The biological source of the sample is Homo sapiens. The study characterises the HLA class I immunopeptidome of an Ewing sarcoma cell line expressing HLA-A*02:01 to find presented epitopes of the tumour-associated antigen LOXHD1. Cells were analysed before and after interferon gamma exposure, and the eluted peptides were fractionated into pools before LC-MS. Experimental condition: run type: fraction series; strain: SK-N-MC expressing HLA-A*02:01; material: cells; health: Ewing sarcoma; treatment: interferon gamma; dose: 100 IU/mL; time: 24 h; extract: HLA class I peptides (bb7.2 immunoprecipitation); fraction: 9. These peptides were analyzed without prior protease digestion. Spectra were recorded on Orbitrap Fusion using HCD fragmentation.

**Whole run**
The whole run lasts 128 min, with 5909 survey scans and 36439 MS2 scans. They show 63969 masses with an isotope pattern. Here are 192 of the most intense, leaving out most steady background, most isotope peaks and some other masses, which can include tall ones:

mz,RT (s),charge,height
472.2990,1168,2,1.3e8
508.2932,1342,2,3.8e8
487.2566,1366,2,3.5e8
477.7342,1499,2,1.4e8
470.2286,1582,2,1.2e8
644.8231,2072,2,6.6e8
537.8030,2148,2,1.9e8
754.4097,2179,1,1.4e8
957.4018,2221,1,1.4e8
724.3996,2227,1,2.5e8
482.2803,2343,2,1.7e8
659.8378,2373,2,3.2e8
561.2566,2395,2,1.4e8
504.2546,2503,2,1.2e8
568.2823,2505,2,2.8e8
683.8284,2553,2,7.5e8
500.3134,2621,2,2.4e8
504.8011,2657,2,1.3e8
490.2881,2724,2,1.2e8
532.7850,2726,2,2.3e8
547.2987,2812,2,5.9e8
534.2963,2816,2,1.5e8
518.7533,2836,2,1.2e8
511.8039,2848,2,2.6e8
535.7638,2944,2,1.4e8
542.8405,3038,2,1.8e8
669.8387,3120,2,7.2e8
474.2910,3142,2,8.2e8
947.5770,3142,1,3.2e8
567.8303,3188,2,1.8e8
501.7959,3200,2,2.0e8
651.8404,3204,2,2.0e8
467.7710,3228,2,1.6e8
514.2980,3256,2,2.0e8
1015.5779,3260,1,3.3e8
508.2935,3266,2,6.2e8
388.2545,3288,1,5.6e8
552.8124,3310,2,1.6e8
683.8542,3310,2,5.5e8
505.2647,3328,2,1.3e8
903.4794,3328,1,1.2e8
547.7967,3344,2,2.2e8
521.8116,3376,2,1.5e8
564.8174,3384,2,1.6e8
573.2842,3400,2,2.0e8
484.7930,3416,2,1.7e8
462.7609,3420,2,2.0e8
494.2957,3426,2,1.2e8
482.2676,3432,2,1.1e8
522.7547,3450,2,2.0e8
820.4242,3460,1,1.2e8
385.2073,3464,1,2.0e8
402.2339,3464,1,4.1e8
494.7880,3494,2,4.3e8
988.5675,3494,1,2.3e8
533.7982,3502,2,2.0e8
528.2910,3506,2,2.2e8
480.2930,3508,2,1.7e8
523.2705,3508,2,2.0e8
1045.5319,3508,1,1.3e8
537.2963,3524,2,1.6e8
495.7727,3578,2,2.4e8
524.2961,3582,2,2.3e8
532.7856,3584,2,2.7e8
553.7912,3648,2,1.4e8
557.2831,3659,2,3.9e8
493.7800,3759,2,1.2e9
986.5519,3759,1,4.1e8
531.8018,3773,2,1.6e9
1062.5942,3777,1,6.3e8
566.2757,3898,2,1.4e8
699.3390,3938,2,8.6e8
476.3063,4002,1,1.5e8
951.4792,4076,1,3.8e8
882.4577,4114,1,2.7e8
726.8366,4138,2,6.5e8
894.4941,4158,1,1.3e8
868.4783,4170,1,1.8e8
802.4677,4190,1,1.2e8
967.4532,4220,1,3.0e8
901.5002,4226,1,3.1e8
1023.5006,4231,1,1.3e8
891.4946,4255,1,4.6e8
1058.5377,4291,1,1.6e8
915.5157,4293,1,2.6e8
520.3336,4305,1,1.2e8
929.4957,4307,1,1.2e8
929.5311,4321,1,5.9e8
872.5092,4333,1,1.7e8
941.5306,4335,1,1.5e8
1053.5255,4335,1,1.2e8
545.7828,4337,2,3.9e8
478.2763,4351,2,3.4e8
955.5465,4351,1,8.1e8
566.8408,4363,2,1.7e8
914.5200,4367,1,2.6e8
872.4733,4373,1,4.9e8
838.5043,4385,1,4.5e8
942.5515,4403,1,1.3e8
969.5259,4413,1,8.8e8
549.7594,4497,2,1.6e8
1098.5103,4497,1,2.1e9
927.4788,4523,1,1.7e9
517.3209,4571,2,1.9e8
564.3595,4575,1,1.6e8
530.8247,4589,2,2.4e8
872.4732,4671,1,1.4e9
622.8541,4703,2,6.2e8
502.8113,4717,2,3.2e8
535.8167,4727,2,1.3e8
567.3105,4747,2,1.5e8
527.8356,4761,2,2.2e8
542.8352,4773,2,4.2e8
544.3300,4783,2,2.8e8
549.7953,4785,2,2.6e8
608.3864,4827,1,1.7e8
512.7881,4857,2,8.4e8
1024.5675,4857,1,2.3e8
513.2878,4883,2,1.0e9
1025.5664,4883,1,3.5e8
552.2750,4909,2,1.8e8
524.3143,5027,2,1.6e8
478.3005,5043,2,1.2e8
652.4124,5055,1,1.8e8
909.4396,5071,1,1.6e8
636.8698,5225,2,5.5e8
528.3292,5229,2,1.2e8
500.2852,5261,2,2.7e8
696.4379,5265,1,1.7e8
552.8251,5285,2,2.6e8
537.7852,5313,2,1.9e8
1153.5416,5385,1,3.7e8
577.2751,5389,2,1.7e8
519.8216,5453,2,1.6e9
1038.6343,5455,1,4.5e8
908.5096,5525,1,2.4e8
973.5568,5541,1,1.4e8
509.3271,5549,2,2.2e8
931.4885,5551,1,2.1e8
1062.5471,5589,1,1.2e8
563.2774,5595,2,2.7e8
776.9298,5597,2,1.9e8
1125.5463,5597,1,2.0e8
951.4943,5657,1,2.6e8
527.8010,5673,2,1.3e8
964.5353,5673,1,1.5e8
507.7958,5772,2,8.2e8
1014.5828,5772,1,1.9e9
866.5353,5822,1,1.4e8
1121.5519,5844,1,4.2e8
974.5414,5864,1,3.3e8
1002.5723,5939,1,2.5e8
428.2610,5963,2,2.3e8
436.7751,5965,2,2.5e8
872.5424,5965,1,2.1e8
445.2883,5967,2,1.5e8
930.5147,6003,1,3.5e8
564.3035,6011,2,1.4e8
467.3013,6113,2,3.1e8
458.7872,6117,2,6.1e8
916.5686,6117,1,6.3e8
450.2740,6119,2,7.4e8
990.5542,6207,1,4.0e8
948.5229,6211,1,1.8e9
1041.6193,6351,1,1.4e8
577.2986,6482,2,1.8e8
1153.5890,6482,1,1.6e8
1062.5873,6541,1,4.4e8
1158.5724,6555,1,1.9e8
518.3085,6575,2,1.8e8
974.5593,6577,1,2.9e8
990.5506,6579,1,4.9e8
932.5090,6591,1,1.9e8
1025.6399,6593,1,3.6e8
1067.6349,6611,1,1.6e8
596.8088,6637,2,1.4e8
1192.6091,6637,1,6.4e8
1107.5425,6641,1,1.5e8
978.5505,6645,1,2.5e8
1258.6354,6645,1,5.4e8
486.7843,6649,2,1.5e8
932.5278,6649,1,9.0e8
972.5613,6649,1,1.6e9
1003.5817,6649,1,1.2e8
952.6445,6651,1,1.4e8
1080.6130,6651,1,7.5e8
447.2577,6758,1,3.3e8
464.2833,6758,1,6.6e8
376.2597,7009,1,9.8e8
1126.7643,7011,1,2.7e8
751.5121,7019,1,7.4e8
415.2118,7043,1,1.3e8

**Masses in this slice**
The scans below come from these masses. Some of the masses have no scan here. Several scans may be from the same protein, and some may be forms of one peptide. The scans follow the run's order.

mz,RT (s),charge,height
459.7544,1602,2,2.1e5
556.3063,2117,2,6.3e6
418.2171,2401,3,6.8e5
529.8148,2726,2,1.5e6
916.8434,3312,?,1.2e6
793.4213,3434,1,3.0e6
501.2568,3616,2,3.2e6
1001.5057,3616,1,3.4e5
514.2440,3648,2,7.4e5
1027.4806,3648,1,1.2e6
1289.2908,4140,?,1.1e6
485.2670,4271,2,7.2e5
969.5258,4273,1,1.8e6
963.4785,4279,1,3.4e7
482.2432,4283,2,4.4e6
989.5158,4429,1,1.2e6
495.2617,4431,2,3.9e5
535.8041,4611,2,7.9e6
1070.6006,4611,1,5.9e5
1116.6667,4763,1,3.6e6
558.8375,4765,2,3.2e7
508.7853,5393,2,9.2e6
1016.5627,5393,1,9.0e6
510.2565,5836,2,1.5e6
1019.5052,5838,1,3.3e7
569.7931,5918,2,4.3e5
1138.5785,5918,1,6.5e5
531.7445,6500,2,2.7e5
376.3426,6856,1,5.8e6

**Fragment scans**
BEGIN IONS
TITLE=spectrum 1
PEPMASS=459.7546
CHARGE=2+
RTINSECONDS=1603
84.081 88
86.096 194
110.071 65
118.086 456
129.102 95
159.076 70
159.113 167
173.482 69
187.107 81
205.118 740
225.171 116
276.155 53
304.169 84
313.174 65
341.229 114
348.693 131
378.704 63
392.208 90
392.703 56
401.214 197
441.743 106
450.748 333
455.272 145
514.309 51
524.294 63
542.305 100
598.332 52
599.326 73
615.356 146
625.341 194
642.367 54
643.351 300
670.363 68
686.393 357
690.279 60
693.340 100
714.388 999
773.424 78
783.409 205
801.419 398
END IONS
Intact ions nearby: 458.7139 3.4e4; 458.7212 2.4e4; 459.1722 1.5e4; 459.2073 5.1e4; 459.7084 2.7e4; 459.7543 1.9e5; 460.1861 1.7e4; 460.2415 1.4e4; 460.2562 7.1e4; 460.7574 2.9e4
Peak assignments: [(714.39, "b7"), (205.12, "y2"), (118.09, "y1"), (801.42, "b8"), (686.39, "a7"), (450.75, "precursor-H2O^2"), (643.35, "b6"), (783.41, "b8-H2O"), (401.21, "b8^2"), (86.10, "imm L/I"), (625.34, "b6-H2O"), (615.36, "a6"), (455.27, "b4"), (348.69, "b7-H2O^2"), (341.23, "b3"), (542.31, "b5"), (392.21, "b8-H2O^2"), (187.11, "y2-H2O"), (773.42, "a8"), (159.08, "internal AS"), (313.17, "b6-H2O^2"), (524.29, "b5-H2O"), (392.70, "b8-NH3^2"), (276.16, "y3"), (514.31, "a5")]
Call: RLANSTASV - 99%
Protein: A-type voltage-gated potassium channel KCND1 (KCND1, Q9NSA2)

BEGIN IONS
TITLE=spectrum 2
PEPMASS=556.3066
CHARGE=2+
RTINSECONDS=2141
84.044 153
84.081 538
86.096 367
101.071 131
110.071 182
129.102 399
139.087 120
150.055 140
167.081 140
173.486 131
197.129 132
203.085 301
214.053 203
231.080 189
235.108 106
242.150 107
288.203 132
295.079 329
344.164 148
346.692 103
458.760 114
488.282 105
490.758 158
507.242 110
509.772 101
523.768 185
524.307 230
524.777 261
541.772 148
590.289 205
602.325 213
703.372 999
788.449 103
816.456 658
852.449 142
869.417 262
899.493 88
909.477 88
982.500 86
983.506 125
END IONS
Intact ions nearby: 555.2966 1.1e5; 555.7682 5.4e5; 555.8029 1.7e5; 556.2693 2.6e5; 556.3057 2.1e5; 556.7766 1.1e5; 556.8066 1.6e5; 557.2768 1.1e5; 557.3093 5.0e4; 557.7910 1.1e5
Peak assignments: no assignments
Call: no confident match

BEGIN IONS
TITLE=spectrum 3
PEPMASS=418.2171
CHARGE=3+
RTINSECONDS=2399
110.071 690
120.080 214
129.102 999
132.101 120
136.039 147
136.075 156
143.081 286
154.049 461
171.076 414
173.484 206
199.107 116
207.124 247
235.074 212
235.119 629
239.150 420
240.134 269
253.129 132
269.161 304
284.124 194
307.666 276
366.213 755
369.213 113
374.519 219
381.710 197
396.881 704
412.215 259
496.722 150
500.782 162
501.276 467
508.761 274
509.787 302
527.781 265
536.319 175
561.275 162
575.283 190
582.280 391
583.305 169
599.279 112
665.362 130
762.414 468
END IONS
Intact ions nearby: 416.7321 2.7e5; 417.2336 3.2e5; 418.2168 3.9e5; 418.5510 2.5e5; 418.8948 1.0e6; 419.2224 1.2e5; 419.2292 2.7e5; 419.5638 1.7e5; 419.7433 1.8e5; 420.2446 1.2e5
Peak assignments: [(366.21, "y3"), (396.88, "precursor-CH4SO^3"), (110.07, "imm H"), (762.41, "y7"), (501.28, "y9-NH3^2"), (171.08, "b2-CH4SO"), (269.16, "y2"), (509.79, "y9^2"), (412.22, "precursor-H2O^3"), (235.07, "b2"), (381.71, "y7^2"), (284.12, "internal PEG"), (536.32, "y5"), (583.31, "y10^2"), (561.28, "b10^2"), (500.78, "y9-H2O^2"), (665.36, "y6"), (132.10, "y1")]
Call: SM[Oxidation]QKPEGLPHI - 99%
Protein: Eukaryotic translation initiation factor 4 gamma 1 (EIF4G1, Q04637)

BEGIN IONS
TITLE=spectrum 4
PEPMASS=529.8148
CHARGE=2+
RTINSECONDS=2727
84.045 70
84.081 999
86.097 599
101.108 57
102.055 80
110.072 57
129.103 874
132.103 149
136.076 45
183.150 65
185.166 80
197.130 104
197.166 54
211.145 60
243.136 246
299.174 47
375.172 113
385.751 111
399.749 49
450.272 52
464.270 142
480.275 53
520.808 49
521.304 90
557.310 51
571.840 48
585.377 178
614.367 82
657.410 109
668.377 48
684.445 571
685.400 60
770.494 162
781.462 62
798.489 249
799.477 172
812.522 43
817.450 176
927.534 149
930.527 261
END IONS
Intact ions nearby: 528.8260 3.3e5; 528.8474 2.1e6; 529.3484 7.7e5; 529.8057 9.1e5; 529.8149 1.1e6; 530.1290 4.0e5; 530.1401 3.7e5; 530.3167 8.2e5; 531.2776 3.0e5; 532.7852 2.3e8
Peak assignments: [(84.08, "imm K-NH3"), (86.10, "imm L/I"), (930.53, "y8"), (798.49, "b7"), (243.14, "y2-H2O"), (817.45, "y7"), (770.49, "a7"), (927.53, "b8"), (132.10, "y1"), (464.27, "b8^2"), (657.41, "a6"), (521.30, "precursor-NH3^2"), (614.37, "b5"), (102.06, "imm E"), (84.05, "imm E-H2O"), (781.46, "b7-NH3"), (685.40, "b6"), (101.11, "a1"), (399.75, "b7^2"), (520.81, "precursor-H2O^2"), (668.38, "b6-NH3"), (299.17, "b5-NH3^2")]
Call: KLTRDAIEL - 99%
Protein: Protein farnesyltransferase/geranylgeranyltransferase type-1 subunit alpha (FNTA, P49354)

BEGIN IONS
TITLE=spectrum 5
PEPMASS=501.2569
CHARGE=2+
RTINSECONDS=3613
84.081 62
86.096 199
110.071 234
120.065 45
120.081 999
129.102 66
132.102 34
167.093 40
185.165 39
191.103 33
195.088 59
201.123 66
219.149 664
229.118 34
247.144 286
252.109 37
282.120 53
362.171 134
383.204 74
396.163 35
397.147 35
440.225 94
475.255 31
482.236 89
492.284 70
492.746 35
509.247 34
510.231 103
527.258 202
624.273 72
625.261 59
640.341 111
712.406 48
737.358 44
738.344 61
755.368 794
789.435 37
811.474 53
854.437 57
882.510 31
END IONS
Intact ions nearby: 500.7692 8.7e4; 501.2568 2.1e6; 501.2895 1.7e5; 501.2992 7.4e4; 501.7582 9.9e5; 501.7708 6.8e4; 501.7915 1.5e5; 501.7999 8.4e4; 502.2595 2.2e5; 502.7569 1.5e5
Peak assignments: [(120.08, "imm F"), (755.37, "y7"), (219.15, "a2"), (247.14, "b2"), (110.07, "imm H"), (527.26, "y5"), (86.10, "imm L/I"), (362.17, "b3"), (640.34, "y6"), (510.23, "y5-NH3"), (440.23, "y4"), (383.20, "y3"), (201.12, "internal LS"), (195.09, "internal GH"), (854.44, "y8"), (282.12, "internal SGH"), (737.36, "y7-H2O"), (167.09, "internal GH-CO"), (252.11, "internal HN"), (492.75, "precursor-NH3^2"), (396.16, "internal SGHN"), (229.12, "y2-NH3"), (132.10, "y1"), (509.25, "y5-H2O"), (475.26, "b4")]
Call: FVDLSGHNL - 99%
Protein: Calsyntenin-1 (CLSTN1, O94985)

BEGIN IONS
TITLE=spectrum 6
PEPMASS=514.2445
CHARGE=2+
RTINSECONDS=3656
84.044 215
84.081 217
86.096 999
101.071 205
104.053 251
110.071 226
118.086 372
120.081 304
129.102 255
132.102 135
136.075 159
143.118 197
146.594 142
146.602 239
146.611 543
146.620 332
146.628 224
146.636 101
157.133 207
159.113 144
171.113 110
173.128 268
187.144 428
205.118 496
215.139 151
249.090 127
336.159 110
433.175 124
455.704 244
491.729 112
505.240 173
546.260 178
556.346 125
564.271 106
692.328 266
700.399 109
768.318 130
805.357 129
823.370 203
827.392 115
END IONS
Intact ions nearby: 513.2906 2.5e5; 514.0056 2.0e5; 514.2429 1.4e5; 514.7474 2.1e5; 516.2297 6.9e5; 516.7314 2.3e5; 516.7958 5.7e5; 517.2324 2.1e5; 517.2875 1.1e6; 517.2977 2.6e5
Peak assignments: [(86.10, "imm L/I"), (205.12, "y2"), (118.09, "y1"), (692.33, "b6"), (104.05, "imm M"), (84.04, "imm Q-NH3"), (101.07, "imm Q"), (823.37, "b7"), (546.26, "b5-H2O"), (505.24, "precursor-H2O^2"), (805.36, "b7-H2O"), (249.09, "b2"), (433.18, "b4-H2O"), (336.16, "y3"), (564.27, "b5")]
Call: TM[Oxidation]TTIQMSV - 99%
Protein: Eukaryotic translation initiation factor 4 gamma 1 (EIF4G1, Q04637)

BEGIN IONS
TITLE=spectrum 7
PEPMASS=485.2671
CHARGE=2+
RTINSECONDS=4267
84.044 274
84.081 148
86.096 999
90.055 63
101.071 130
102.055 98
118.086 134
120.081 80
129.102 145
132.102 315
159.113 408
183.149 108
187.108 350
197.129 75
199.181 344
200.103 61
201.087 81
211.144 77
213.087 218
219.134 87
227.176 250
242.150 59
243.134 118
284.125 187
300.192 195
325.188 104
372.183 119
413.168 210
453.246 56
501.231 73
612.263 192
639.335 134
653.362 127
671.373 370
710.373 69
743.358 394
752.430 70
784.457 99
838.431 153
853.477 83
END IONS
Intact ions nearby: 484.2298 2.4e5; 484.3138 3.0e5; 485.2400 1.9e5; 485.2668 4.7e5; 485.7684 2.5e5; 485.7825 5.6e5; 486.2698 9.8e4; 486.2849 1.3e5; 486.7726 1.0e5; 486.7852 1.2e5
Peak assignments: [(86.10, "imm L/I"), (743.36, "y7"), (199.18, "a2"), (132.10, "y1"), (84.04, "imm E-H2O"), (227.18, "b2"), (413.17, "internal PDAE"), (612.26, "internal PDAEAQ"), (284.13, "internal PDA"), (838.43, "b8"), (639.34, "b6"), (101.07, "imm Q"), (243.13, "y2-NH3"), (102.06, "imm E"), (710.37, "b7"), (242.15, "y2-H2O")]
Call: LLPDAEAQL - 95%
Protein: Transmembrane protein 128 (TMEM128, Q5BJH2)
Looks chimeric with: SVLPINQTV, charge 2, m/z 485.78; its peaks: y1 118.09, b2 187.11, y2 219.13, b3 300.19, y6 671.37, b7 752.43, y7 784.46, b8 853.48

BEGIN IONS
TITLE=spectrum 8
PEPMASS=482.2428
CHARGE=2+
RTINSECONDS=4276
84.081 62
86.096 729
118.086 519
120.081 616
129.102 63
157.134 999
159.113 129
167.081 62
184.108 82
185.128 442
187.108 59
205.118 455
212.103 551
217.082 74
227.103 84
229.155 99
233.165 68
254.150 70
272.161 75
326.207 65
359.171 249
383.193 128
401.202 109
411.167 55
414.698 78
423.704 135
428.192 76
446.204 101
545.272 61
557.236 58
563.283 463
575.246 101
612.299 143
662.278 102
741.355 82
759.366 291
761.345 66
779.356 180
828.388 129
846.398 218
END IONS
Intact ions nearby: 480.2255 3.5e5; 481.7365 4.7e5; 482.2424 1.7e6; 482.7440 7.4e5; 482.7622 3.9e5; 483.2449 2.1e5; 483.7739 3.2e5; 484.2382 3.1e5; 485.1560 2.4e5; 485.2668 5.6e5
Peak assignments: [(157.13, "a2"), (86.10, "imm L/I"), (120.08, "imm F"), (212.10, "internal PN"), (118.09, "y1"), (563.28, "y5"), (205.12, "y2"), (185.13, "b2"), (759.37, "b7"), (359.17, "internal PNF"), (846.40, "b8"), (779.36, "y7"), (612.30, "b6"), (828.39, "b8-H2O"), (383.19, "b4-H2O"), (401.20, "b4"), (446.20, "internal PNFS"), (227.10, "internal EP"), (741.36, "b7-H2O"), (184.11, "internal PN-CO"), (272.16, "b3"), (217.08, "internal SE"), (254.15, "b3-H2O"), (761.35, "y7-H2O"), (545.27, "y5-H2O"), (187.11, "y2-H2O")]
Call: AISEPNFSV - 99%
Protein: Eukaryotic translation initiation factor 4 gamma 1 (EIF4G1, Q04637)

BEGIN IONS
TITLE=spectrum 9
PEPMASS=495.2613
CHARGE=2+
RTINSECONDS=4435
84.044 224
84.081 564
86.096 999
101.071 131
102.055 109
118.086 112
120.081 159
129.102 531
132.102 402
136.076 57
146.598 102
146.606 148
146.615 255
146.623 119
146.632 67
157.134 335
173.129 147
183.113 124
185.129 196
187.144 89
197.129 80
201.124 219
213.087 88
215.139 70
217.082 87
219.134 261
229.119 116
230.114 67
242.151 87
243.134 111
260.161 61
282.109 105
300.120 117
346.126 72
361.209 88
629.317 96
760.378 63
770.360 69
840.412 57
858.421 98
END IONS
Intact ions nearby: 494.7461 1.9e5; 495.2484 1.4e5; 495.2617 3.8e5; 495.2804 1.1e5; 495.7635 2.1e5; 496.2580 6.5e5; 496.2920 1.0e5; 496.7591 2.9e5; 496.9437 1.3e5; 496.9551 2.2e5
Peak assignments: [(86.10, "imm L/I"), (132.10, "y1"), (157.13, "a2"), (84.04, "imm E-H2O"), (185.13, "b2"), (101.07, "imm Q"), (243.13, "y2-NH3"), (102.06, "imm E"), (858.42, "b8"), (629.32, "b6"), (361.21, "y3"), (242.15, "y2-H2O"), (346.13, "internal TDE"), (260.16, "y2"), (840.41, "b8-H2O")]
Call: ALTDEVTQL - 90%; alternatively TVEDLATQL - 5%
More than one peptide fits the precursor and some of the fragments.
Protein: HAUS augmin-like complex subunit 3 (HAUS3, Q68CZ6)

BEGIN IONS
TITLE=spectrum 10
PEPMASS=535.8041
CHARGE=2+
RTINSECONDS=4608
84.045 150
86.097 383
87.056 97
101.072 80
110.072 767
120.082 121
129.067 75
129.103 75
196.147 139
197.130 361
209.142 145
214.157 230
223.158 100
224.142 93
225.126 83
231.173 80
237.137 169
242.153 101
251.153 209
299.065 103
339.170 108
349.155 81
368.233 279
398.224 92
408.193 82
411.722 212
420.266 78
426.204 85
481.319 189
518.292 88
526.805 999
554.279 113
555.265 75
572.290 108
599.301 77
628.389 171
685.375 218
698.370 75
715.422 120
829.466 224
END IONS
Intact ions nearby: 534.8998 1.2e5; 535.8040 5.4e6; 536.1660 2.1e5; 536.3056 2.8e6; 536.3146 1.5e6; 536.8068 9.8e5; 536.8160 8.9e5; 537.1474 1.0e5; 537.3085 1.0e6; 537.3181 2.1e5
Peak assignments: [(526.81, "precursor-H2O^2"), (110.07, "imm H"), (86.10, "imm L/I"), (368.23, "y3"), (214.16, "a2"), (829.47, "y7"), (685.38, "b6-H2O"), (411.72, "b7-H2O^2"), (251.15, "internal IH"), (481.32, "y4"), (628.39, "y5"), (237.14, "internal HV"), (84.05, "imm Q-NH3"), (209.14, "internal HV-CO"), (120.08, "imm F"), (715.42, "y6"), (339.17, "b3-NH3"), (572.29, "b5-H2O"), (242.15, "b2"), (223.16, "internal IH-CO"), (87.06, "imm N"), (224.14, "b2-H2O"), (398.22, "internal FIH"), (426.20, "b4-NH3"), (225.13, "b2-NH3"), (349.16, "internal NSF"), (101.07, "a1"), (231.17, "y2")]
Call: QLNSFIHVI - 99%
Protein: Very long chain fatty acid elongase 4 (ELOVL4, Q9GZR5)

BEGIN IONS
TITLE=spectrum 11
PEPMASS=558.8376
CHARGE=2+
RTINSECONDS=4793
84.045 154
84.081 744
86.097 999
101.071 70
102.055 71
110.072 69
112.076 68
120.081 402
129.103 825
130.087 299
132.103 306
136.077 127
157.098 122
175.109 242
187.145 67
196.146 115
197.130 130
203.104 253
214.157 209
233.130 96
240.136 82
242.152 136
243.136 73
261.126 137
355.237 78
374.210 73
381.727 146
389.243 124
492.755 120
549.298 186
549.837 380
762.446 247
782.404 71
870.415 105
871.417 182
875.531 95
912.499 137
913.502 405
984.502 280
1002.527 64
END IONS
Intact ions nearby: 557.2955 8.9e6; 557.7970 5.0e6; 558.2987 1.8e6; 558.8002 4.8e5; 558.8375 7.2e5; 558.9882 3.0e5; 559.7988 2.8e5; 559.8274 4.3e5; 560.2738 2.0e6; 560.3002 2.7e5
Peak assignments: [(86.10, "imm L/I"), (84.08, "imm K-NH3"), (549.84, "precursor-H2O^2"), (132.10, "y1"), (762.45, "y6"), (214.16, "a2"), (84.05, "imm E-H2O"), (381.73, "y6^2"), (242.15, "b2"), (136.08, "imm Y"), (389.24, "y3"), (875.53, "y7"), (355.24, "b3"), (243.14, "y2-H2O"), (374.21, "internal LPY"), (102.06, "imm E"), (101.07, "a1")]
Call: QILPYIKEL - 95%
Protein: Serine/threonine-protein phosphatase 2A 65 kDa regulatory subunit A beta isoform (PPP2R1B, P30154)

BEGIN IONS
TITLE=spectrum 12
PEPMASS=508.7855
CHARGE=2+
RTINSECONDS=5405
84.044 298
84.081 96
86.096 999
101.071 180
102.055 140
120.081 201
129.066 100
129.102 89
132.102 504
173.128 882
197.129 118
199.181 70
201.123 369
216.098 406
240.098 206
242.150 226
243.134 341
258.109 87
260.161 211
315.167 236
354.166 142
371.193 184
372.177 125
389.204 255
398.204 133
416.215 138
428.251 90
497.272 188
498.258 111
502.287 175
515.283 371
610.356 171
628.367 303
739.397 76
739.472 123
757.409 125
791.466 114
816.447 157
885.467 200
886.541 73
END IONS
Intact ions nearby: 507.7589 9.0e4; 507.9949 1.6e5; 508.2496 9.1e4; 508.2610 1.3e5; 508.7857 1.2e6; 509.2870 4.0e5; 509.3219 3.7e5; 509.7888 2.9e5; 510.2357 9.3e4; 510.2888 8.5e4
Peak assignments: [(86.10, "imm L/I"), (173.13, "a2"), (132.10, "y1"), (216.10, "internal SQ"), (515.28, "b5"), (201.12, "b2"), (243.13, "y2-NH3"), (628.37, "b6"), (84.04, "imm E-H2O"), (389.20, "y3"), (315.17, "internal SQV"), (242.15, "y2-H2O"), (260.16, "y2"), (240.10, "internal EQ-H2O"), (885.47, "b8"), (497.27, "b5-H2O"), (371.19, "y3-H2O"), (101.07, "imm Q"), (502.29, "y4"), (610.36, "b6-H2O"), (816.45, "y7"), (102.06, "imm E"), (416.22, "b4"), (398.20, "b4-H2O"), (372.18, "y3-NH3"), (757.41, "b7"), (498.26, "b5-NH3"), (428.25, "internal ISQV"), (258.11, "internal EQ"), (739.40, "b7-H2O")]
Call: SISQVIEQL - 99%
Protein: TP53-binding protein 1 (TP53BP1, Q12888)

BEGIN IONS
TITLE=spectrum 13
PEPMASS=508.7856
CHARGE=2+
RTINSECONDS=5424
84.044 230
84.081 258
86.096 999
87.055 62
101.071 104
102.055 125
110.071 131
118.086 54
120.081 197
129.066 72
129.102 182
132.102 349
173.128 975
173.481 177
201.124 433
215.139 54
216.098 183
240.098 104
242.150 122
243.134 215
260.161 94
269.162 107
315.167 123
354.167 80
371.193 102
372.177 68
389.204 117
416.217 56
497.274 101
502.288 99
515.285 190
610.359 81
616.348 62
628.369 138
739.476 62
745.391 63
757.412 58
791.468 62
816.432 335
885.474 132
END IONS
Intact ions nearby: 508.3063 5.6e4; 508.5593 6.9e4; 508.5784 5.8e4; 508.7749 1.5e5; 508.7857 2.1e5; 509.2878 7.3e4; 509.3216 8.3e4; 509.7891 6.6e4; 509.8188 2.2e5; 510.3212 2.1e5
Same precursor as scan 12 and at about the same time. Recurring here: scan 12's b5, b6, b7, b8, y1, y2, y3 and y4.
Peak assignments: [(86.10, "imm L/I"), (173.13, "a2"), (201.12, "b2"), (132.10, "y1"), (84.04, "imm E-H2O"), (243.13, "y2-NH3"), (515.29, "b5"), (216.10, "internal SQ"), (628.37, "b6"), (885.47, "b8"), (102.06, "imm E"), (315.17, "internal SQV"), (242.15, "y2-H2O"), (389.20, "y3"), (101.07, "imm Q"), (371.19, "y3-H2O"), (497.27, "b5-H2O"), (502.29, "y4"), (260.16, "y2"), (610.36, "b6-H2O"), (372.18, "y3-NH3"), (757.41, "b7"), (416.22, "b4")]
Call: SISQVIEQL - 99%
Protein: TP53-binding protein 1 (TP53BP1, Q12888)

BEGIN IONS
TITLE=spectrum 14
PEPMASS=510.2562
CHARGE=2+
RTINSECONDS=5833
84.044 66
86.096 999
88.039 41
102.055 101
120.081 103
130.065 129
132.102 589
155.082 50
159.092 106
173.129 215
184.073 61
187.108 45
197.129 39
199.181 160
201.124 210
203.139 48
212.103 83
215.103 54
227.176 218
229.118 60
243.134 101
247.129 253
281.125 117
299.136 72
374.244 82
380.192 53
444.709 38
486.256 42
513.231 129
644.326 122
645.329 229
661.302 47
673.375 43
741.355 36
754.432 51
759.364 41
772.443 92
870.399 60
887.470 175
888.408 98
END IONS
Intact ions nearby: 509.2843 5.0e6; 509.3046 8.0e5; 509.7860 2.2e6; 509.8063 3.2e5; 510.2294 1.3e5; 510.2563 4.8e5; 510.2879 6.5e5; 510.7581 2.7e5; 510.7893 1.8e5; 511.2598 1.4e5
Peak assignments: [(86.10, "imm L/I"), (132.10, "y1"), (173.13, "a2"), (201.12, "b2"), (159.09, "imm W"), (243.13, "y2-H2O"), (102.06, "imm E"), (888.41, "b8"), (84.04, "imm E-H2O"), (870.40, "b8-H2O"), (215.10, "internal VD"), (187.11, "internal VD-CO"), (486.26, "b5"), (759.36, "b7"), (88.04, "imm D"), (741.36, "b7-H2O")]
Call: SLVDASWEL - 99%
Protein: DNA-dependent metalloprotease SPRTN (SPRTN, Q9H040)

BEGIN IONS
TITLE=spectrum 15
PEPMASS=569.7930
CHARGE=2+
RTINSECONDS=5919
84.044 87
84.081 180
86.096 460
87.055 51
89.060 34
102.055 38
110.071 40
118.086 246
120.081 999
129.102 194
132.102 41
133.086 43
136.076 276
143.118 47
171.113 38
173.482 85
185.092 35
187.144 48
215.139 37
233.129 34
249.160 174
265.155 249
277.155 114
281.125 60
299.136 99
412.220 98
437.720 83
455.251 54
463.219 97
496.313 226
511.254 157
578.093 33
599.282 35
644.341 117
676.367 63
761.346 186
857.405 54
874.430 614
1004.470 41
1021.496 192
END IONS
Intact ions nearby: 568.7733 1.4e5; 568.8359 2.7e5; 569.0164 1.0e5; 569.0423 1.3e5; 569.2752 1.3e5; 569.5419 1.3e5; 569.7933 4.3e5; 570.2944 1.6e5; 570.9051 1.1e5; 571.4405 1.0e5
Peak assignments: [(120.08, "imm F"), (874.43, "b8"), (86.10, "imm L/I"), (136.08, "imm Y"), (265.16, "y2"), (118.09, "y1"), (1021.50, "b9"), (761.35, "b7"), (249.16, "a2"), (277.16, "b2"), (299.14, "internal PSN"), (412.22, "internal PSNL"), (463.22, "b4"), (676.37, "y6"), (281.13, "internal PSN-H2O"), (857.41, "b8-NH3"), (87.06, "imm N"), (1004.47, "b9-NH3"), (185.09, "internal PS")]
Call: YLADPSNLFV - 99%
Protein: Protein MEMO1 (MEMO1, Q9Y316)

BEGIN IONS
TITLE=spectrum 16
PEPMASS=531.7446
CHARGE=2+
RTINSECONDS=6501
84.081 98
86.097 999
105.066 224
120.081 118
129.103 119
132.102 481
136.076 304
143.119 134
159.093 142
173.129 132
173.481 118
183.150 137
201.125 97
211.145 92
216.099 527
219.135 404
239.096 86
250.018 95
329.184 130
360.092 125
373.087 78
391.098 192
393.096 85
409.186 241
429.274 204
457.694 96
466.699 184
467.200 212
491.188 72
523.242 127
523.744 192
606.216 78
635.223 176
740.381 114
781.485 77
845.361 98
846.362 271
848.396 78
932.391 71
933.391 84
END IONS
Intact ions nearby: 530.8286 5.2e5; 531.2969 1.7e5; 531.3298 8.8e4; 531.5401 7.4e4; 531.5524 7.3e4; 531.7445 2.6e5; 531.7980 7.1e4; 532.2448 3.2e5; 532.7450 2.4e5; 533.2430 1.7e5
Peak assignments: no assignments
Call: unknown

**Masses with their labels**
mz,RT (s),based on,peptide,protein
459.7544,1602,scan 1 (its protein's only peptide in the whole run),RLANSTASV,KCND1 (rests on one peptide)
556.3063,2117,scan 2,unknown,-
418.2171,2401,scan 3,SM[Oxidation]QKPEGLPHI,EIF4G1
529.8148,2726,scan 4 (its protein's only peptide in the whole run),KLTRDAIEL,FNTA (rests on one peptide)
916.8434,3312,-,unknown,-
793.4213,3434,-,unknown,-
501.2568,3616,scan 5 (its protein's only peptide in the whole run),FVDLSGHNL,CLSTN1 (rests on one peptide)
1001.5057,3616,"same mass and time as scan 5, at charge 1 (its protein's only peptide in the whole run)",FVDLSGHNL,CLSTN1 (rests on one peptide)
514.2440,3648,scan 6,TM[Oxidation]TTIQMSV,EIF4G1
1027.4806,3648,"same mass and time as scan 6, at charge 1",TM[Oxidation]TTIQMSV,EIF4G1
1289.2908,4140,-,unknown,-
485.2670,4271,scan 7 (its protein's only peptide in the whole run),LLPDAEAQL,TMEM128 (rests on one peptide)
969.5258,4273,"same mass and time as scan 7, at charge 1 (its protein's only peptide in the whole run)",LLPDAEAQL,TMEM128 (rests on one peptide)
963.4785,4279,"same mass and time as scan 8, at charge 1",AISEPNFSV,EIF4G1
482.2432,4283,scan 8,AISEPNFSV,EIF4G1
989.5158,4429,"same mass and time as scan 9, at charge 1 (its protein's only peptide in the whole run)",ALTDEVTQL,HAUS3 (rests on one peptide)
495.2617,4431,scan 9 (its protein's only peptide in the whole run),ALTDEVTQL,HAUS3 (rests on one peptide)
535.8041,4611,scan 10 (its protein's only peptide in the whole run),QLNSFIHVI,ELOVL4 (rests on one peptide)
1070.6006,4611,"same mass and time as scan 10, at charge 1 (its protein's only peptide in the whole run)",QLNSFIHVI,ELOVL4 (rests on one peptide)
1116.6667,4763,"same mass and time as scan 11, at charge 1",QILPYIKEL,PPP2R1B
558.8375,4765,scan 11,QILPYIKEL,PPP2R1B
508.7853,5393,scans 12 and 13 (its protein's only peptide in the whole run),SISQVIEQL,TP53BP1 (rests on one peptide)
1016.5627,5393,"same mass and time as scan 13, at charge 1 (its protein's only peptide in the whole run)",SISQVIEQL,TP53BP1 (rests on one peptide)
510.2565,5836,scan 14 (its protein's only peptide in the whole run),SLVDASWEL,SPRTN (rests on one peptide)
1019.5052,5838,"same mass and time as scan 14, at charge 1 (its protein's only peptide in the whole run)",SLVDASWEL,SPRTN (rests on one peptide)
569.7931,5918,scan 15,YLADPSNLFV,MEMO1
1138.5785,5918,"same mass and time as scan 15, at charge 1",YLADPSNLFV,MEMO1
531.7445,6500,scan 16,unknown,-
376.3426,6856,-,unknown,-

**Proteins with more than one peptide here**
- Scans 3, 6 and 8: 3 peptides of Eukaryotic translation initiation factor 4 gamma 1 (EIF4G1, Q04637). These scans cover residues 289-297, 626-636 and 805-813 of its 1599 residues.